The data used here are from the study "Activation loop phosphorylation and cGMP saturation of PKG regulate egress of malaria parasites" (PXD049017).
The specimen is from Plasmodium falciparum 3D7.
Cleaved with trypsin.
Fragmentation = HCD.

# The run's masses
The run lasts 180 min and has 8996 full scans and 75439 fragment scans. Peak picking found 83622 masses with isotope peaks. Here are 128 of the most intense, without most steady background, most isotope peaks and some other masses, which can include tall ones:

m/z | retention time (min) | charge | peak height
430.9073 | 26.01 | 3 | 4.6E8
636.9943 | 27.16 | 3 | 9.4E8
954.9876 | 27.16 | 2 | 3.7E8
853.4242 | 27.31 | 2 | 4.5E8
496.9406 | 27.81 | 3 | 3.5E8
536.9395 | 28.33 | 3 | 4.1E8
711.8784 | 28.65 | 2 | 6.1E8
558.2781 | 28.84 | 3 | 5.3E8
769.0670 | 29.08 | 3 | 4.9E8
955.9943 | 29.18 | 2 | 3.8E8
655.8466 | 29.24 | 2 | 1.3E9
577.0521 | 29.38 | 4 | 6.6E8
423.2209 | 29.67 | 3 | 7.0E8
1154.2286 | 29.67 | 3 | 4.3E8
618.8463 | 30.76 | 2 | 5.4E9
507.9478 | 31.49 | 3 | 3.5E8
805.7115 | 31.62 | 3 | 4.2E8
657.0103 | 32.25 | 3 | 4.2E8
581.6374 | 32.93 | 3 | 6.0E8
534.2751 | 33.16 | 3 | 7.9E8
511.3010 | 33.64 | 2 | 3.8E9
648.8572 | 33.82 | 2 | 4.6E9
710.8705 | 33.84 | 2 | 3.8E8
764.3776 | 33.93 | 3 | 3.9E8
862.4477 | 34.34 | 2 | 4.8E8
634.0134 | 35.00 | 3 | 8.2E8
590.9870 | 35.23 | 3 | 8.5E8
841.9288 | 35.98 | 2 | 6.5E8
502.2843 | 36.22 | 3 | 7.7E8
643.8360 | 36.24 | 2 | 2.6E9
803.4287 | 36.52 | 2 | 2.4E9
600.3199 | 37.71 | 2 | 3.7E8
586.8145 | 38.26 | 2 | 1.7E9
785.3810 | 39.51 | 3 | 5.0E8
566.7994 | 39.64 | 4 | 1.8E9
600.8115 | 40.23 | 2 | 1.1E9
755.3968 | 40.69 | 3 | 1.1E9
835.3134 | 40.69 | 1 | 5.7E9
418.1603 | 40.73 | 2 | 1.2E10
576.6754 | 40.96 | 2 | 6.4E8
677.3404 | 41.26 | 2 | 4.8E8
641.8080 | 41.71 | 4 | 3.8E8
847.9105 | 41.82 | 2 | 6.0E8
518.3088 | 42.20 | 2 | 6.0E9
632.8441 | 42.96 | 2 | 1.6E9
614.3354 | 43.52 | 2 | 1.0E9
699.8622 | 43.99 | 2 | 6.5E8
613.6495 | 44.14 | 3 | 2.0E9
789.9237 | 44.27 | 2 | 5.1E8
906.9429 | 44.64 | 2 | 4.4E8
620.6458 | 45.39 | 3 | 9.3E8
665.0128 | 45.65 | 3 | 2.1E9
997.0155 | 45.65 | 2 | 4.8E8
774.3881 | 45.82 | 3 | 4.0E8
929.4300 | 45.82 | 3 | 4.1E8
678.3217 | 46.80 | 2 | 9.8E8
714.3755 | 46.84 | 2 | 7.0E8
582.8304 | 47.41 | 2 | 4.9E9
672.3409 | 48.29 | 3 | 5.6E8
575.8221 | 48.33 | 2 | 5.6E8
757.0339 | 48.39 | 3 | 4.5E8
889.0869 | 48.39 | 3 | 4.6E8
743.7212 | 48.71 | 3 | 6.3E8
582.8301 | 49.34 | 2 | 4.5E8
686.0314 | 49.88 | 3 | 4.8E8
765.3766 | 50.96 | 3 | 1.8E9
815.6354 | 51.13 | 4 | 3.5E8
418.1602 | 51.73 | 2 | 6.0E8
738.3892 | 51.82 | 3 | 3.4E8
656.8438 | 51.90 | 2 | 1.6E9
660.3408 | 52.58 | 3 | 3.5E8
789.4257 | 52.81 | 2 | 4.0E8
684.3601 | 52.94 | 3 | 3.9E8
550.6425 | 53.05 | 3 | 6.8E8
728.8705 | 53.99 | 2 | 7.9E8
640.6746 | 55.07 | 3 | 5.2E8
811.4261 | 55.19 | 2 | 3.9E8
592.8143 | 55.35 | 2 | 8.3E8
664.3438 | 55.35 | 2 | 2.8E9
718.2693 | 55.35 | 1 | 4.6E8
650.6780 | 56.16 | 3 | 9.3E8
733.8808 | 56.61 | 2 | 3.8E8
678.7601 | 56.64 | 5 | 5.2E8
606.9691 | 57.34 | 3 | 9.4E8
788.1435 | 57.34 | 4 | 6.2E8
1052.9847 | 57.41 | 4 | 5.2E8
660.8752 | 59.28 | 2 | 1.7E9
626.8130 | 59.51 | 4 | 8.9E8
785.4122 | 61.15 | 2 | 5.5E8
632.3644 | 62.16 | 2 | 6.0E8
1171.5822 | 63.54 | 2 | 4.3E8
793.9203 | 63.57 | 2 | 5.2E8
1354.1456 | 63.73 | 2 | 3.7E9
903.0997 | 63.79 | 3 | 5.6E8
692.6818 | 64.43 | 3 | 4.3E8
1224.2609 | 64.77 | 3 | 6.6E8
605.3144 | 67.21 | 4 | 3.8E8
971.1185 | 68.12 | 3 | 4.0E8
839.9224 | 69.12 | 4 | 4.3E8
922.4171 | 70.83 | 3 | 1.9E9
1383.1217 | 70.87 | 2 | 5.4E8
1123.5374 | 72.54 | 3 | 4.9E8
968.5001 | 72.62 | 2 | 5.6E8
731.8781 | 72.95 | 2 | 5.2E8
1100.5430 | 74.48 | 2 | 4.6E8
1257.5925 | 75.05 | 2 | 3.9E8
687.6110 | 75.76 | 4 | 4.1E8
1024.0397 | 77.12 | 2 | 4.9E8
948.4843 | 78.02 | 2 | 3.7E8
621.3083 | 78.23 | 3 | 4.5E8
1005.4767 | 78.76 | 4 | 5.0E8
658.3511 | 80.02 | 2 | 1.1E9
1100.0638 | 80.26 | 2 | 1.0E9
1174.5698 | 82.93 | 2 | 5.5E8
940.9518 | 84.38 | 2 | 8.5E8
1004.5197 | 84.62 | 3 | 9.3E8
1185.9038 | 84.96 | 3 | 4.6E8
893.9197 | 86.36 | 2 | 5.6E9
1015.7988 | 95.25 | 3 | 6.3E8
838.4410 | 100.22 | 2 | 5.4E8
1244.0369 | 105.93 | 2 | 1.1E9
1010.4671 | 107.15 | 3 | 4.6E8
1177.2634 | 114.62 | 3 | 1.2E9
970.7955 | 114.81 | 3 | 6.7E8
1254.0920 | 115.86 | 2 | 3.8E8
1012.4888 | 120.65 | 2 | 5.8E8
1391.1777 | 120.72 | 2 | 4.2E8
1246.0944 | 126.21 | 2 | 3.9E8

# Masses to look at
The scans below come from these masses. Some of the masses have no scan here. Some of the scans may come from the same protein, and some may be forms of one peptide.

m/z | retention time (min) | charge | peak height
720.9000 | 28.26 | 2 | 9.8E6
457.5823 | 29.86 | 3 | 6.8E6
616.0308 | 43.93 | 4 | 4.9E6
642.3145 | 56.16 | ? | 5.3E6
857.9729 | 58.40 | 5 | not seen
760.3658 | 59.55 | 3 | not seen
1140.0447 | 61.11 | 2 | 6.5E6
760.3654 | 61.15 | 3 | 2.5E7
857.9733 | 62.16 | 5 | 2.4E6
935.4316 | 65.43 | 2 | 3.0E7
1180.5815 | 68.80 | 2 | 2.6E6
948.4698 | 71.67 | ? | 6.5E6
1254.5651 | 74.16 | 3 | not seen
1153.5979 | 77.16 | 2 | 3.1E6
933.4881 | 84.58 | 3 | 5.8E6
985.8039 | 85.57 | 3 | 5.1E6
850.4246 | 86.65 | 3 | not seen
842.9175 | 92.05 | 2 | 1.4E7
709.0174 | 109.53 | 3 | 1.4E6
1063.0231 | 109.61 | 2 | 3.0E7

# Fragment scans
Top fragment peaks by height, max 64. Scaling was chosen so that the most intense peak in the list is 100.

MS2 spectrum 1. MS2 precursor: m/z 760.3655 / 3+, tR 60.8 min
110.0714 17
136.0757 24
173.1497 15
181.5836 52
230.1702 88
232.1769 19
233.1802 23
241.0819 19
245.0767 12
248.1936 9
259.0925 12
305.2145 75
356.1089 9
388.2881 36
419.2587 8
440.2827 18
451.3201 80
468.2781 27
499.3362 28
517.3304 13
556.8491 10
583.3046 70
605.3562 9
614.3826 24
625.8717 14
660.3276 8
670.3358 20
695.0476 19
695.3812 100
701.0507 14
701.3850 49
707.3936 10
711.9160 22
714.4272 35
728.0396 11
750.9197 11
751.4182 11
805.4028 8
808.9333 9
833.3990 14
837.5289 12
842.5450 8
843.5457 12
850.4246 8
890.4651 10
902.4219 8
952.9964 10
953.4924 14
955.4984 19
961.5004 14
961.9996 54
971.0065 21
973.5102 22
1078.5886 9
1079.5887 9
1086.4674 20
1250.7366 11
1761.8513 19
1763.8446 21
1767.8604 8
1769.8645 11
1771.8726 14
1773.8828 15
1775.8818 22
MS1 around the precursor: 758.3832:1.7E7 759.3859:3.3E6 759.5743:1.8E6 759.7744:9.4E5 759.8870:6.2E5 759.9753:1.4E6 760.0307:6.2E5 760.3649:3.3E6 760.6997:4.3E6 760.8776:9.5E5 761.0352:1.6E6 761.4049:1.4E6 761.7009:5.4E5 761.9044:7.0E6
Match: [TMTpro]-YDSYS[Phospho]S[Phospho]DNK[TMTpro]K[TMTpro] (0.98)
From: AP complex subunit beta (PF3D7_0528100, Q8I3I6)
Fragment matches:
451.32  y1
499.34  y3^2+
556.85  y4^2+
468.28  b1
583.30  b2
670.34  b3
833.40  b4
902.42  b5-H3PO4
440.28  a1
805.40  a4
136.08  imm. Y
305.21  whole tag

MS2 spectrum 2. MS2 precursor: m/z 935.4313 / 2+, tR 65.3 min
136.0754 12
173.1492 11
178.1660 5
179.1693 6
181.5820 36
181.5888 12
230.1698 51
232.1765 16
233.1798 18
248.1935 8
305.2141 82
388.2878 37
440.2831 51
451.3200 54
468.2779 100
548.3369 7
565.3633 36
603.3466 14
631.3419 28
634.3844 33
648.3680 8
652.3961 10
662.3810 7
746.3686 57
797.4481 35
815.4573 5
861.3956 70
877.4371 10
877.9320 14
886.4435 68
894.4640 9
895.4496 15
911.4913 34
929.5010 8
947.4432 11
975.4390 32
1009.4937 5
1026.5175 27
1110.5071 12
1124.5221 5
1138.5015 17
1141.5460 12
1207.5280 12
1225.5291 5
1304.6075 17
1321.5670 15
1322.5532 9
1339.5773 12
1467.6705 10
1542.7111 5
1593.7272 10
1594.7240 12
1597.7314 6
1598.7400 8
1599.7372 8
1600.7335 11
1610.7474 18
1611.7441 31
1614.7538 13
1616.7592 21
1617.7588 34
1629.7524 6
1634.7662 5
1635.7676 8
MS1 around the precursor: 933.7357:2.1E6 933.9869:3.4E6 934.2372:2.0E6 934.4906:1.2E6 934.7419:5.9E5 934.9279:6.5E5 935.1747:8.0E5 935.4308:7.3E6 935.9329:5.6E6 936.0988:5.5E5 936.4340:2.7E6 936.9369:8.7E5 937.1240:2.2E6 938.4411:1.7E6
Match: [TMTpro]-YYDDNYS[Phospho]NK[TMTpro] (0.99)
From: Uncharacterized protein (PF3D7_0826900, C0H4Y1)
Fragment matches:
451.32  y1
565.36  y2
468.28  b1
631.34  b2
746.37  b3
861.40  b4
975.44  b5
1138.50  b6
548.34  y2-NH3
634.38  y3-H3PO4
797.45  y4-H3PO4
911.49  y5-H3PO4
1026.52  y6-H3PO4
1141.55  y7-H3PO4
1304.61  y8-H3PO4
1207.53  b7-H3PO4
1321.57  b8-H3PO4
440.28  a1
603.35  a2
947.44  a5
1110.51  a6
886.44  precursor-H3PO4^2+
136.08  imm. Y
305.21  whole tag

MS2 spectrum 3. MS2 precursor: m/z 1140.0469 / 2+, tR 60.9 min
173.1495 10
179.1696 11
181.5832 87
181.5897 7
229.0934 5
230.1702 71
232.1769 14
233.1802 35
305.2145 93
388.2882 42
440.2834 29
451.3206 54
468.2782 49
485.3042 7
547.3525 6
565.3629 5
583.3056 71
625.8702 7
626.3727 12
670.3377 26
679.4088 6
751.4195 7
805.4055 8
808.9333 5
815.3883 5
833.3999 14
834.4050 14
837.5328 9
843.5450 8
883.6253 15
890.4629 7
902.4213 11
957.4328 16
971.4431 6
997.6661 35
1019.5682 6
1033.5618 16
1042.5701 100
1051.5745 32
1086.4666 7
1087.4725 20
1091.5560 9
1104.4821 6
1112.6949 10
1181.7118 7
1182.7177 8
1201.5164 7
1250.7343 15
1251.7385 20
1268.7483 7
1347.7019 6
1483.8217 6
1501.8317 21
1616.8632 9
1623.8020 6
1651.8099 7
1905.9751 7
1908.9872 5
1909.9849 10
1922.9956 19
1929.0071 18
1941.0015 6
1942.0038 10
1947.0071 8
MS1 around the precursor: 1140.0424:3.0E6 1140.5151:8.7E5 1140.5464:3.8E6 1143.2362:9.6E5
The same neutral mass as scan 1, in a different charge state and at about the same time. Shared peaks include that scan's b1, b2, b3, b4 and y1.
Match: [TMTpro]-YDSYS[Phospho]S[Phospho]DNK[TMTpro]K[TMTpro] (0.99)
From: AP complex subunit beta (PF3D7_0528100, Q8I3I6)
Fragment matches:
451.32  y1
883.63  y2
997.67  y3
1112.69  y4
468.28  b1
583.31  b2
670.34  b3
833.40  b4
1181.71  y5-H3PO4
815.39  b4-H2O
902.42  b5-H3PO4
440.28  a1
805.41  a4
305.21  whole tag
834.41  b4 isotope
1182.72  y5-H3PO4 isotope

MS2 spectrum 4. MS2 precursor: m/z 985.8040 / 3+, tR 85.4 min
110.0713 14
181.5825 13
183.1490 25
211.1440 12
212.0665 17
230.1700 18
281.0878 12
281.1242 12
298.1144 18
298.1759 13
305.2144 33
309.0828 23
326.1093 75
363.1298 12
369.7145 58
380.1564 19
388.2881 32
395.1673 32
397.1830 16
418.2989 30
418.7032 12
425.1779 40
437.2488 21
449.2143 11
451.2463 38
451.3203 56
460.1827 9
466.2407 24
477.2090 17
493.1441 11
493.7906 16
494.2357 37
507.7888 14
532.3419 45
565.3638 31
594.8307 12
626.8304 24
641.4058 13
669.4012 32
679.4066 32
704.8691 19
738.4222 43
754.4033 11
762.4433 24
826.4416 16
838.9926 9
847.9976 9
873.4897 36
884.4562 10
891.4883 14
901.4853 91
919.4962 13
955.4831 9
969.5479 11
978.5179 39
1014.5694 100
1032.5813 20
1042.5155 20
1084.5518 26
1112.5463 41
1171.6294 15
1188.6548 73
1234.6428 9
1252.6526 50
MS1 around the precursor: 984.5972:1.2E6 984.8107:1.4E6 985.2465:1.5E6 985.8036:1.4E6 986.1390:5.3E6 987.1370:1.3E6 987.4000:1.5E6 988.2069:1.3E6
Match: [TMTpro]-LNHS[Phospho]YIPS[Phospho]NNVPLSEM[Oxidation]NNK[TMTpro] (0.99)
From: Vesicle-associated membrane protein, putative (PF3D7_1439800, Q8IL71)
Fragment matches:
451.32  y1
565.36  y2
679.41  y3
826.44  y4
955.48  y5
1042.52  y6
1252.65  y8
626.83  y8^2+
418.30  b1
532.34  b2
669.40  b3
418.70  b4^2+
1112.55  b6
762.44  y4-CH4SO
891.49  y5-CH4SO
978.52  y6-CH4SO
1188.65  y8-CH4SO
1234.64  y8-H2O
594.83  y8-CH4SO^2+
738.42  b4-H3PO4
369.71  b4-H3PO4^2+
901.49  b5-H3PO4
451.25  b5-H3PO4^2+
1014.57  b6-H3PO4
507.79  b6-H3PO4^2+
641.41  a3
1084.55  a6
183.15  IP-CO internal
211.14  IP internal
298.18  PLS internal
493.14  PS[Phospho]NN internal
110.07  imm. H
305.21  whole tag

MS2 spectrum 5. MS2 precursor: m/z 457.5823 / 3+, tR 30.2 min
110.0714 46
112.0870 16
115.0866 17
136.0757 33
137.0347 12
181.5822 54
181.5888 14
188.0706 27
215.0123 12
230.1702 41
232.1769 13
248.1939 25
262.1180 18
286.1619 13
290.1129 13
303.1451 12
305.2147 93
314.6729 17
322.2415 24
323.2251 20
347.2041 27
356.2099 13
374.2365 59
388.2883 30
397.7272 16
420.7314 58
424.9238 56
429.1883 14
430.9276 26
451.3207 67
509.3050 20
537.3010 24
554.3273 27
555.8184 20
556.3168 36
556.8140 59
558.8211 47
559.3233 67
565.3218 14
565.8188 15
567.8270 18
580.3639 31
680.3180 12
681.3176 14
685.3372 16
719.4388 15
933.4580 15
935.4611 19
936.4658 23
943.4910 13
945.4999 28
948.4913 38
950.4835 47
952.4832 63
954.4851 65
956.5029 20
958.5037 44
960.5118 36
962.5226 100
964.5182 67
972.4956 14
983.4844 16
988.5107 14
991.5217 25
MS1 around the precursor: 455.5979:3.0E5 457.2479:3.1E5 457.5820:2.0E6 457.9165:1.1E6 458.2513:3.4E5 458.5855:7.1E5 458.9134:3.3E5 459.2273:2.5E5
Match: unidentified

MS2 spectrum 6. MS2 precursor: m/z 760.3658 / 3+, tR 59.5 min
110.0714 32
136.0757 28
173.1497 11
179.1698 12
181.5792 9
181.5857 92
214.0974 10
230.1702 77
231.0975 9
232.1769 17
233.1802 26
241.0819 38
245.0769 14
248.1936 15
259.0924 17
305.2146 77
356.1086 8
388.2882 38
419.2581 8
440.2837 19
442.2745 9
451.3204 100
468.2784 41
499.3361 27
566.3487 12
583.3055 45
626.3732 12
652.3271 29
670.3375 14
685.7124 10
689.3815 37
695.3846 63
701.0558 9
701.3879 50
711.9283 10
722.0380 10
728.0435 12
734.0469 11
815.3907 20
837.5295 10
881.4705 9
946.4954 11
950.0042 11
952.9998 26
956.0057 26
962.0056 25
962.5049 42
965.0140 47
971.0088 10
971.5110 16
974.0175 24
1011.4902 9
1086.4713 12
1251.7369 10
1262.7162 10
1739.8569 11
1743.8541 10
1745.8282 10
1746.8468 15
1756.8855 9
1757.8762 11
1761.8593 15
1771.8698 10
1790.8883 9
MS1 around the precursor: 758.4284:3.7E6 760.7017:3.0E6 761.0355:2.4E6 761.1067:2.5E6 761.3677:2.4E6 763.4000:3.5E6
Same precursor as scan 1. The peaks in common include that scan's b1, b2, b3, y1 and y3^2+.
Match: [TMTpro]-YDSYS[Phospho]S[Phospho]DNK[TMTpro]K[TMTpro] (0.90)
From: AP complex subunit beta (PF3D7_0528100, Q8I3I6)
Fragment matches:
451.32  y1
499.34  y3^2+
468.28  b1
583.31  b2
670.34  b3
652.33  b3-H2O
815.39  b4-H2O
440.28  a1
136.08  imm. Y
305.21  whole tag

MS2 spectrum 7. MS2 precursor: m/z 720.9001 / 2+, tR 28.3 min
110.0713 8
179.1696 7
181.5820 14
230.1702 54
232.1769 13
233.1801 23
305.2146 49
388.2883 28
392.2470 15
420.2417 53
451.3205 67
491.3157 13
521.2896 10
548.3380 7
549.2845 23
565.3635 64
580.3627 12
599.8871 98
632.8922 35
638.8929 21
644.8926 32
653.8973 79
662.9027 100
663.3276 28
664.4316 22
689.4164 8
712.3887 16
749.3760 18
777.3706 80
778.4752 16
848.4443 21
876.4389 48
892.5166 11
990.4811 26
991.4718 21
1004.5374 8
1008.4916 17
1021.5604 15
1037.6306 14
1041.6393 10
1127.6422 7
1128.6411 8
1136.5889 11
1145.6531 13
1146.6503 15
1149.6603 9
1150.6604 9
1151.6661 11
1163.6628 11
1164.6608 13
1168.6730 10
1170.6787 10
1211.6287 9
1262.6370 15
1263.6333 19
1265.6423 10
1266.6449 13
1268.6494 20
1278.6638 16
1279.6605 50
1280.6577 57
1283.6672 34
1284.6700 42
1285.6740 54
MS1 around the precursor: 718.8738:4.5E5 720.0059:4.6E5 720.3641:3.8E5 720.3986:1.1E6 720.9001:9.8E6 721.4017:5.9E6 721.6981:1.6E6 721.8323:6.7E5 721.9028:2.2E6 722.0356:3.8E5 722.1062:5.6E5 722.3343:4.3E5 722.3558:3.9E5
Match: [TMTpro]-DENNVNK[TMTpro] (0.99)
From: AP complex subunit beta (PF3D7_0528100, Q8I3I6)
Fragment matches:
451.32  y1
565.36  y2
664.43  y3
778.48  y4
892.52  y5
1021.56  y6
420.24  b1
549.28  b2
663.33  b3
777.37  b4
876.44  b5
990.48  b6
548.34  y2-NH3
1004.54  y6-NH3
392.25  a1
521.29  a2
749.38  a4
848.44  a5
712.39  precursor-NH3^2+
305.21  whole tag

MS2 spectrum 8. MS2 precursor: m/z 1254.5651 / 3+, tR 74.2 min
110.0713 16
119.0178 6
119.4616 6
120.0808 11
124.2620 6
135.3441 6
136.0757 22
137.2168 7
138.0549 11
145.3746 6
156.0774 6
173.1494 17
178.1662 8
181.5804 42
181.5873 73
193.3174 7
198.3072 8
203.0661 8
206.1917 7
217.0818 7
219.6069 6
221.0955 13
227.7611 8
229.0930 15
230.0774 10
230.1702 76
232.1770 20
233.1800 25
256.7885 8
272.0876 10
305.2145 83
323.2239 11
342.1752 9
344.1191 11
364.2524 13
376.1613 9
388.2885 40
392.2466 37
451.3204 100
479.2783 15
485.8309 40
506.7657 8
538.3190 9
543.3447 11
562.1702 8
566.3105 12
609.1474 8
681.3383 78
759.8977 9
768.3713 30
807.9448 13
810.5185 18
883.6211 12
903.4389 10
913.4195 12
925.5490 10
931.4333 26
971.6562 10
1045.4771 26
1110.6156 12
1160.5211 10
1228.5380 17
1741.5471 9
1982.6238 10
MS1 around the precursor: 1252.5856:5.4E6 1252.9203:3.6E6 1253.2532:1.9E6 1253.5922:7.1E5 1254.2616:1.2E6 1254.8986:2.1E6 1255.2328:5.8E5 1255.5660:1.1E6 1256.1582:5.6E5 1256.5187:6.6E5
Match: [TMTpro]-SSSDSYNNS[Phospho]SDEFNNDIDDADDSK[TMTpro]K[TMTpro] (0.80); [TMTpro]-SSSDSYNNSS[Phospho]DEFNNDIDDADDSK[TMTpro]K[TMTpro] (0.15)
These differ only in where the modification sits.
From: AP complex subunit beta (PF3D7_0528100, Q8I3I6)
Fragment matches for the leading candidate:
451.32  y1
883.62  y2
485.83  y3^2+
543.34  y4^2+
807.94  y9^2+
392.25  b1
479.28  b2
566.31  b3
681.34  b4
768.37  b5
931.43  b6
1045.48  b7
913.42  b6-H2O
1228.54  b9-H3PO4
364.25  a1
538.32  a3
903.44  a6
203.07  SD internal
229.09  NN internal
230.08  ND internal
344.12  NND internal
376.16  FNN internal
120.08  imm. F
136.08  imm. Y
305.21  whole tag

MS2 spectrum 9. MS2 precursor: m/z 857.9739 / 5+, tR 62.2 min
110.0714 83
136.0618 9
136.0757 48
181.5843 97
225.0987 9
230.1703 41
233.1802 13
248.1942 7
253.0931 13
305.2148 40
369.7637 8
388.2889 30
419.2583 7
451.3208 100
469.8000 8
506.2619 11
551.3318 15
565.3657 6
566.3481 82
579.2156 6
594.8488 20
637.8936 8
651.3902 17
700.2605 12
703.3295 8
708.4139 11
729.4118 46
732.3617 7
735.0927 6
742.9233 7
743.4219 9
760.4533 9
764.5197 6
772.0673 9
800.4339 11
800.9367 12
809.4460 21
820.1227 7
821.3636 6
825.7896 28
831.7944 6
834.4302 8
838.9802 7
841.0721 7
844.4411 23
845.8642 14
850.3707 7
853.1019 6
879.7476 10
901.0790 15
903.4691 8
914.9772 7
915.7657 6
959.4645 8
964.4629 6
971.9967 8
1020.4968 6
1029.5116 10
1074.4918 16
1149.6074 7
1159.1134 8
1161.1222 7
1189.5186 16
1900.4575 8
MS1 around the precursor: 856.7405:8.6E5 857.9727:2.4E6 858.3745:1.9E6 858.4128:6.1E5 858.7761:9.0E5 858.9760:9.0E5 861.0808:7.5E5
Match: [TMTpro]-K[TMTpro]NSYSLNS[Phospho]DNNNDHM[Oxidation]QDDHYDDDDYDK[TMTpro] (0.85); [TMTpro]-K[TMTpro]NSYSLNSDNNNDHM[Oxidation]QDDHY[Phospho]DDDDYDK[TMTpro] (0.15)
These differ only in where the modification sits.
From: AP complex subunit beta (PF3D7_0528100, Q8I3I6)
Fragment matches for the leading candidate:
451.32  y1
566.35  y2
729.41  y3
844.44  y4
959.46  y5
1074.49  y6
1189.52  y7
469.80  b3^2+
551.33  b4^2+
594.85  b5^2+
651.39  b6^2+
708.41  b7^2+
1020.50  b12^2+
742.92  b8-H3PO4^2+
800.43  b9-H3PO4^2+
225.10  DH-CO internal
253.09  DH internal
110.07  imm. H
136.08  imm. Y
305.21  whole tag
743.42  b8-H3PO4^2+ isotope
800.94  b9-H3PO4^2+ isotope

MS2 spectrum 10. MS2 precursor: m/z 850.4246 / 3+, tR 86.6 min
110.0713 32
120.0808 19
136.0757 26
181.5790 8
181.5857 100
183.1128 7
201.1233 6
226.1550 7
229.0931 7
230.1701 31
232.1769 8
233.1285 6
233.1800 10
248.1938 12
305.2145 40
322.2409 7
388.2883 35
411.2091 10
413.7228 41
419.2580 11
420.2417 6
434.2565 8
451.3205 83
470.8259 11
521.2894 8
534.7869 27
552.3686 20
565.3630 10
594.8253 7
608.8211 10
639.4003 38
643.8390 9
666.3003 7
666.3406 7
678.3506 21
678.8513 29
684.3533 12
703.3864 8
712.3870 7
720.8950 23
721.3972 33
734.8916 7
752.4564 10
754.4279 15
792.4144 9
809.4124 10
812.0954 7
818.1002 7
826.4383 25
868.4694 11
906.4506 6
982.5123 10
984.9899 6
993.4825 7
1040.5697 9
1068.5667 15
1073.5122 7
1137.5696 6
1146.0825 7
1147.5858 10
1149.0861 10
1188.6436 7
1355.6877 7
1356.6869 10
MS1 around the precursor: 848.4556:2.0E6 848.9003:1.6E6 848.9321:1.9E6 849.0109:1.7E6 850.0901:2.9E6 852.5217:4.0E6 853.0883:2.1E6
Match: unknown

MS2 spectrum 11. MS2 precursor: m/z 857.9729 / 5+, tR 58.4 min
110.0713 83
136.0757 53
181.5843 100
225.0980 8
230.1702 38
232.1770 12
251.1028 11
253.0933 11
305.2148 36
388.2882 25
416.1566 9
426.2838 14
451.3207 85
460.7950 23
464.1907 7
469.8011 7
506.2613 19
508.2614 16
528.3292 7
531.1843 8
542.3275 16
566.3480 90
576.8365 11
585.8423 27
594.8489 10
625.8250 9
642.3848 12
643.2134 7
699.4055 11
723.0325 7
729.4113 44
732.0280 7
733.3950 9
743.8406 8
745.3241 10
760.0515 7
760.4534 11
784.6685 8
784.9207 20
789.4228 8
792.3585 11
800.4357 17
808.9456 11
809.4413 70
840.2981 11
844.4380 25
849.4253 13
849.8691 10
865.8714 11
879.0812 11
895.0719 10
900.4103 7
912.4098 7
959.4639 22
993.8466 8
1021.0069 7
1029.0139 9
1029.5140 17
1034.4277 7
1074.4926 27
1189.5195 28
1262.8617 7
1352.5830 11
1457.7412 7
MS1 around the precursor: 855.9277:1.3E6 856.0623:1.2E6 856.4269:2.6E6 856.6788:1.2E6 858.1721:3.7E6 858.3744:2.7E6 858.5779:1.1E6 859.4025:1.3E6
Same precursor as scan 9, but 4 min earlier. A modification may sit on another residue here, which would move the fragments between the two sites. Recurring here: that scan's y1, y2, y3, y4, y5, y6 and y7.
Match: [TMTpro]-K[TMTpro]NS[Phospho]YSLNSDNNNDHM[Oxidation]QDDHYDDDDYDK[TMTpro] (0.95)
From: AP complex subunit beta (PF3D7_0528100, Q8I3I6)
Fragment matches:
451.32  y1
566.35  y2
729.41  y3
844.44  y4
959.46  y5
1074.49  y6
1189.52  y7
1352.58  y8
745.32  y9^2+
426.28  b2^2+
849.43  b9^2+
460.80  b3-H3PO4^2+
542.33  b4-H3PO4^2+
585.84  b5-H3PO4^2+
625.83  b5-H2O^2+
642.38  b6-H3PO4^2+
699.41  b7-H3PO4^2+
800.44  b9-H3PO4^2+
1029.01  b13-H3PO4^2+
225.10  DH-CO internal
251.10  YS internal
253.09  DH internal
416.16  DHY internal
531.18  S[Phospho]YSL internal
110.07  imm. H
136.08  imm. Y
305.21  whole tag
1029.51  b13-H3PO4^2+ isotope

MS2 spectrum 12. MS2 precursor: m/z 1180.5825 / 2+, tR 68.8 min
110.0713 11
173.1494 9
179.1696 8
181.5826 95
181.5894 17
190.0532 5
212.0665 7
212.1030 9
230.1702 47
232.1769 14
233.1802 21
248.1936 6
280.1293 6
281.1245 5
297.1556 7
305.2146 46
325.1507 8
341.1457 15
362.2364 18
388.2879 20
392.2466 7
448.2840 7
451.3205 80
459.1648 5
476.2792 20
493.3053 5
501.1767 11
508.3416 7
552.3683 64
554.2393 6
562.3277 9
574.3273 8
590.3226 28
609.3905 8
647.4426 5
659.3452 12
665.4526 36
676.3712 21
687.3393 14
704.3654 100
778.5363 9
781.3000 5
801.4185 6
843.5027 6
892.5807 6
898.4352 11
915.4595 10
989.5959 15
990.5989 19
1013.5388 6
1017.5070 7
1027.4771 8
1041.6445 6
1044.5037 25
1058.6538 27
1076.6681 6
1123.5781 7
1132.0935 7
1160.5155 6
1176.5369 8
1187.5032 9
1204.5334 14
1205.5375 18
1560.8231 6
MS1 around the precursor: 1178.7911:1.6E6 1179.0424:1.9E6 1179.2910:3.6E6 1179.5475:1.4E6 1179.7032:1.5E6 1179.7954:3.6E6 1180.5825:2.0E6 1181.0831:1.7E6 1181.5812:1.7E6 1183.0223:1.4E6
Match: [TMTpro]-GNNNPNEC[Carbamidomethyl]PS[Phospho]NIITK[TMTpro] (0.99)
From: Uncharacterized protein (PF3D7_0826900, C0H4Y1)
Fragment matches:
451.32  y1
552.37  y2
665.45  y3
778.54  y4
892.58  y5
362.24  b1
476.28  b2
590.32  b3
704.37  b4
801.42  b5
915.46  b6
1044.50  b7
1204.53  b8
647.44  y3-H2O
1058.65  y7-H3PO4
687.34  b4-NH3
898.44  b6-NH3
1027.48  b7-NH3
1187.50  b8-NH3
448.28  a2
562.33  a3
676.37  a4
1176.54  a8
212.10  NP internal
341.15  PNE internal
501.18  PNEC[Carbamidomethyl] internal
305.21  whole tag
1205.54  b8 isotope

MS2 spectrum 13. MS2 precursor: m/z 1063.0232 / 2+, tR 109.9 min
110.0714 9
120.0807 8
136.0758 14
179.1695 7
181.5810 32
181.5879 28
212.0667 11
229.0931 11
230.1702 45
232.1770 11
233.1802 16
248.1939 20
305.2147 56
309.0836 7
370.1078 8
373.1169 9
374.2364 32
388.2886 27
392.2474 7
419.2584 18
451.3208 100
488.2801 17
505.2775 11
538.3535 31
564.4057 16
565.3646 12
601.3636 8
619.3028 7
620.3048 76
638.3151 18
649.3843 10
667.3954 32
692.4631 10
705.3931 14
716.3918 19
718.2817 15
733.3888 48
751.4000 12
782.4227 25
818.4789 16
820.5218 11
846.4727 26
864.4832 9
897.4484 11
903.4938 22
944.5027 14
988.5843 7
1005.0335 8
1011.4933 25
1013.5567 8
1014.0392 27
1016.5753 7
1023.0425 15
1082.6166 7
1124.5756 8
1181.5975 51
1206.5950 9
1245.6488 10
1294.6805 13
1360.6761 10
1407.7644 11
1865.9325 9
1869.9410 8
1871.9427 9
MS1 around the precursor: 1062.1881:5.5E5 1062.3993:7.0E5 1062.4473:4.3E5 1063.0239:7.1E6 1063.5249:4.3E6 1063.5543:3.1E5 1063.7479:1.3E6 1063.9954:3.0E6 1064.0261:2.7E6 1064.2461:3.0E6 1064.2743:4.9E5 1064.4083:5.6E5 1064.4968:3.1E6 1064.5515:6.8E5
Match: [TMTpro]-S[Phospho]MDLIGLNDDESK[TMTpro] (0.99)
From: AP complex subunit beta (PF3D7_0528100, Q8I3I6)
Fragment matches:
451.32  y1
538.35  y2
667.40  y3
782.42  y4
897.45  y5
1011.49  y6
1124.58  y7
1181.60  y8
1294.68  y9
1407.76  y10
718.28  b3
649.38  y3-H2O
505.28  b2-H3PO4
620.30  b3-H3PO4
733.39  b4-H3PO4
846.47  b5-H3PO4
903.49  b6-H3PO4
1016.58  b7-H3PO4
1245.65  b9-H3PO4
1360.68  b10-H3PO4
1014.04  precursor-H3PO4^2+
305.21  whole tag

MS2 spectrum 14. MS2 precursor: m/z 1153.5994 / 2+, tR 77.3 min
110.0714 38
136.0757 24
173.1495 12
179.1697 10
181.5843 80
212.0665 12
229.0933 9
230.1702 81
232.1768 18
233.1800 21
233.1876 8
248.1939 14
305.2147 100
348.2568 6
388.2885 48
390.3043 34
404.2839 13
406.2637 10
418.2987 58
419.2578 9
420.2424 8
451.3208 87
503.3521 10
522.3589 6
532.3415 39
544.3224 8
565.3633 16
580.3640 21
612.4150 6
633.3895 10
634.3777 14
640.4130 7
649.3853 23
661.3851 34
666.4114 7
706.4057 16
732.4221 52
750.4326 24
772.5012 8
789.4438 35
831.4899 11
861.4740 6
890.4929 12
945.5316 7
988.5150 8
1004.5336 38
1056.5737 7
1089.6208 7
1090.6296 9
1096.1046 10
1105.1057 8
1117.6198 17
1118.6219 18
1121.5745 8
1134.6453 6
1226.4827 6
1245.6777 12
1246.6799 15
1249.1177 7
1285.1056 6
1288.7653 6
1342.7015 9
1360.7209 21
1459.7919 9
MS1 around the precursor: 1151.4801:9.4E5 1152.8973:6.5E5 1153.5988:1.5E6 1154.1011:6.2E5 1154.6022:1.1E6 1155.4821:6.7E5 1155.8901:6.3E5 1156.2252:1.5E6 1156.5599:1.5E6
Match: [TMTpro]-LNEQTNLQNVTS[Phospho]EK[TMTpro] (0.90); [TMTpro]-LNEQTNLQNVT[Phospho]SEK[TMTpro] (0.05)
These differ only in where the modification sits.
From: Uncharacterized protein (PF3D7_0826900, C0H4Y1)
Fragment matches for the leading candidate:
451.32  y1
580.36  y2
418.30  b1
532.34  b2
661.39  b3
789.44  b4
890.49  b5
1004.53  b6
1117.62  b7
1245.68  b8
649.39  y3-H3PO4
750.43  y4-H3PO4
1342.70  b9-NH3
390.30  a1
633.39  a3
1089.62  a7
305.21  whole tag
1090.63  a7 isotope
1118.62  b7 isotope
1246.68  b8 isotope

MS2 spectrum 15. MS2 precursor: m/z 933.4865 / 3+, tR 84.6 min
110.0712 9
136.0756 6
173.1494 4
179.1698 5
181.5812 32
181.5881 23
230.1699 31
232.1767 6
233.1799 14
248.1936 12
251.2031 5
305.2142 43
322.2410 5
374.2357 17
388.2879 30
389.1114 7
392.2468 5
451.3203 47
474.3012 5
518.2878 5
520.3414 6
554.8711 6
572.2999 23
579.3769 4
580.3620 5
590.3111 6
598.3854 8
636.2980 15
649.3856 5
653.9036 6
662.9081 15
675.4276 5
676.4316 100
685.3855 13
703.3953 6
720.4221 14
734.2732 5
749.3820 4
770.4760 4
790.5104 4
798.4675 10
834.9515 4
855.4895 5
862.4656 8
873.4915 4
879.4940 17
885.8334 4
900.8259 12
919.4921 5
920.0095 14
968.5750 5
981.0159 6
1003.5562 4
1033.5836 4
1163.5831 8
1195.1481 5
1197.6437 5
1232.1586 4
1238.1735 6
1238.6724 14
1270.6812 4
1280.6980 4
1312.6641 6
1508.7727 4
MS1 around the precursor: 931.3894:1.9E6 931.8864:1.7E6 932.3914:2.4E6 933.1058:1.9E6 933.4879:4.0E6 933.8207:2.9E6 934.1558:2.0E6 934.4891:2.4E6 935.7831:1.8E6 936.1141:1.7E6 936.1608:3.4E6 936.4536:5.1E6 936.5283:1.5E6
Match: [TMTpro]-S[Phospho]M[Oxidation]DLIGLNDDESK[TMTpro]PQK[TMTpro] (0.99)
From: AP complex subunit beta (PF3D7_0528100, Q8I3I6)
Fragment matches:
451.32  y1
579.38  y2
676.43  y3
554.87  y4^2+
598.39  y5^2+
662.91  y6^2+
720.42  y7^2+
834.95  y9^2+
920.01  y11^2+
734.27  b3
653.90  y6-H2O^2+
636.30  b3-H3PO4
749.38  b4-H3PO4
862.47  b5-H3PO4
919.49  b6-H3PO4
900.83  precursor-H3PO4^3+
649.39  ESK[TMTpro] internal
305.21  whole tag

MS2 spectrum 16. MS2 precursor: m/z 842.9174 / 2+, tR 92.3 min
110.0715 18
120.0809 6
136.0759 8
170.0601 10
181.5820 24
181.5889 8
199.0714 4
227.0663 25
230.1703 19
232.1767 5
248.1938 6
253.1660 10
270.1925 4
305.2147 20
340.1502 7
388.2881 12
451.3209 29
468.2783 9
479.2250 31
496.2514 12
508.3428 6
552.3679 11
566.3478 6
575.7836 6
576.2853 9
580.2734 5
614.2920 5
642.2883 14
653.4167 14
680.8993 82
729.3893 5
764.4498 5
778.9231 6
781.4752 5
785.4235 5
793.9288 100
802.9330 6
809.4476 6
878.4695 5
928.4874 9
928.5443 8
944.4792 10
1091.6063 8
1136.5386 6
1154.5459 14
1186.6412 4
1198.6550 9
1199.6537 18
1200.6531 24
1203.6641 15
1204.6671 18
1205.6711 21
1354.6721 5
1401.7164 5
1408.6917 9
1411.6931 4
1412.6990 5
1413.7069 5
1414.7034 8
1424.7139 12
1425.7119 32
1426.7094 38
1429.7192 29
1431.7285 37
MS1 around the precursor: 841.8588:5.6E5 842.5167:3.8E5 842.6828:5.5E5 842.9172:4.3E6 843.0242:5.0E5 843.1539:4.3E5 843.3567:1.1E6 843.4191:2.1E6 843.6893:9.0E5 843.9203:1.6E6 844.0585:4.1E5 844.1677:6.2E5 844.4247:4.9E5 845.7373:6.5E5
Match: [Acetyl]-S[Phospho]DLRYFQTTK[TMTpro] (0.99)
From: AP complex subunit beta (PF3D7_0528100, Q8I3I6)
Fragment matches:
451.32  y1
552.37  y2
653.42  y3
781.48  y4
928.54  y5
1091.61  y6
680.90  y8^2+
764.45  y4-NH3
227.07  b2-H3PO4
340.15  b3-H3PO4
496.25  b4-H3PO4
1136.54  b9-H3PO4
793.93  precursor-H3PO4^2+
120.08  imm. F
136.08  imm. Y
305.21  whole tag

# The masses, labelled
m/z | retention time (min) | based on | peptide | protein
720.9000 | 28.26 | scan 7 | [TMTpro]-DENNVNK[TMTpro] | AP complex subunit beta (Q8I3I6)
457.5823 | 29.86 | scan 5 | unassigned | -
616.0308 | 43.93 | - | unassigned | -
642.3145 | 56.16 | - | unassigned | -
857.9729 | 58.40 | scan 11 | [TMTpro]-K[TMTpro]NS[Phospho]YSLNSDNNNDHM[Oxidation]QDDHYDDDDYDK[TMTpro] | AP complex subunit beta (Q8I3I6)
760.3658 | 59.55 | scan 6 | [TMTpro]-YDSYS[Phospho]S[Phospho]DNK[TMTpro]K[TMTpro] | AP complex subunit beta (Q8I3I6)
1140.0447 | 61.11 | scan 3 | [TMTpro]-YDSYS[Phospho]S[Phospho]DNK[TMTpro]K[TMTpro] | AP complex subunit beta (Q8I3I6)
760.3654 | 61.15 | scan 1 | [TMTpro]-YDSYS[Phospho]S[Phospho]DNK[TMTpro]K[TMTpro] | AP complex subunit beta (Q8I3I6)
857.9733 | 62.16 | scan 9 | [TMTpro]-K[TMTpro]NSYSLNS[Phospho]DNNNDHM[Oxidation]QDDHYDDDDYDK[TMTpro] (site uncertain) | AP complex subunit beta (Q8I3I6)
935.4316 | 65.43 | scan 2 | [TMTpro]-YYDDNYS[Phospho]NK[TMTpro] | Uncharacterized protein (C0H4Y1)
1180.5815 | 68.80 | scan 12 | [TMTpro]-GNNNPNEC[Carbamidomethyl]PS[Phospho]NIITK[TMTpro] | Uncharacterized protein (C0H4Y1)
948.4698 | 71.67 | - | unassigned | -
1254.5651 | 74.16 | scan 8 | [TMTpro]-SSSDSYNNS[Phospho]SDEFNNDIDDADDSK[TMTpro]K[TMTpro] (site uncertain) | AP complex subunit beta (Q8I3I6)
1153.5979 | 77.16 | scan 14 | [TMTpro]-LNEQTNLQNVTS[Phospho]EK[TMTpro] (site uncertain) | Uncharacterized protein (C0H4Y1)
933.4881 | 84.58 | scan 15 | [TMTpro]-S[Phospho]M[Oxidation]DLIGLNDDESK[TMTpro]PQK[TMTpro] | AP complex subunit beta (Q8I3I6)
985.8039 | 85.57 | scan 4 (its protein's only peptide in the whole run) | [TMTpro]-LNHS[Phospho]YIPS[Phospho]NNVPLSEM[Oxidation]NNK[TMTpro] | Vesicle-associated membrane protein, putative (Q8IL71) (rests on one peptide)
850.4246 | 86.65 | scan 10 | unassigned | -
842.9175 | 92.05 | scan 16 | [Acetyl]-S[Phospho]DLRYFQTTK[TMTpro] | AP complex subunit beta (Q8I3I6)
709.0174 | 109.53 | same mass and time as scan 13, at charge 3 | [TMTpro]-S[Phospho]MDLIGLNDDESK[TMTpro] | AP complex subunit beta (Q8I3I6)
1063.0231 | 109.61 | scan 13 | [TMTpro]-S[Phospho]MDLIGLNDDESK[TMTpro] | AP complex subunit beta (Q8I3I6)

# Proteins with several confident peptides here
- Scans 1, 3, 6, 7, 8, 9, 11, 13, 15 and 16: 7 peptides of AP complex subunit beta (PF3D7_0528100, Q8I3I6). These scans cover residues 2-11, 203-209, 587-613, 629-638 and 644-684 of its 929 residues.
- Scans 2, 12 and 14: 3 peptides of Uncharacterized protein (PF3D7_0826900, C0H4Y1). These scans cover residues 115-123, 411-425 and 563-576 of its 752 residues.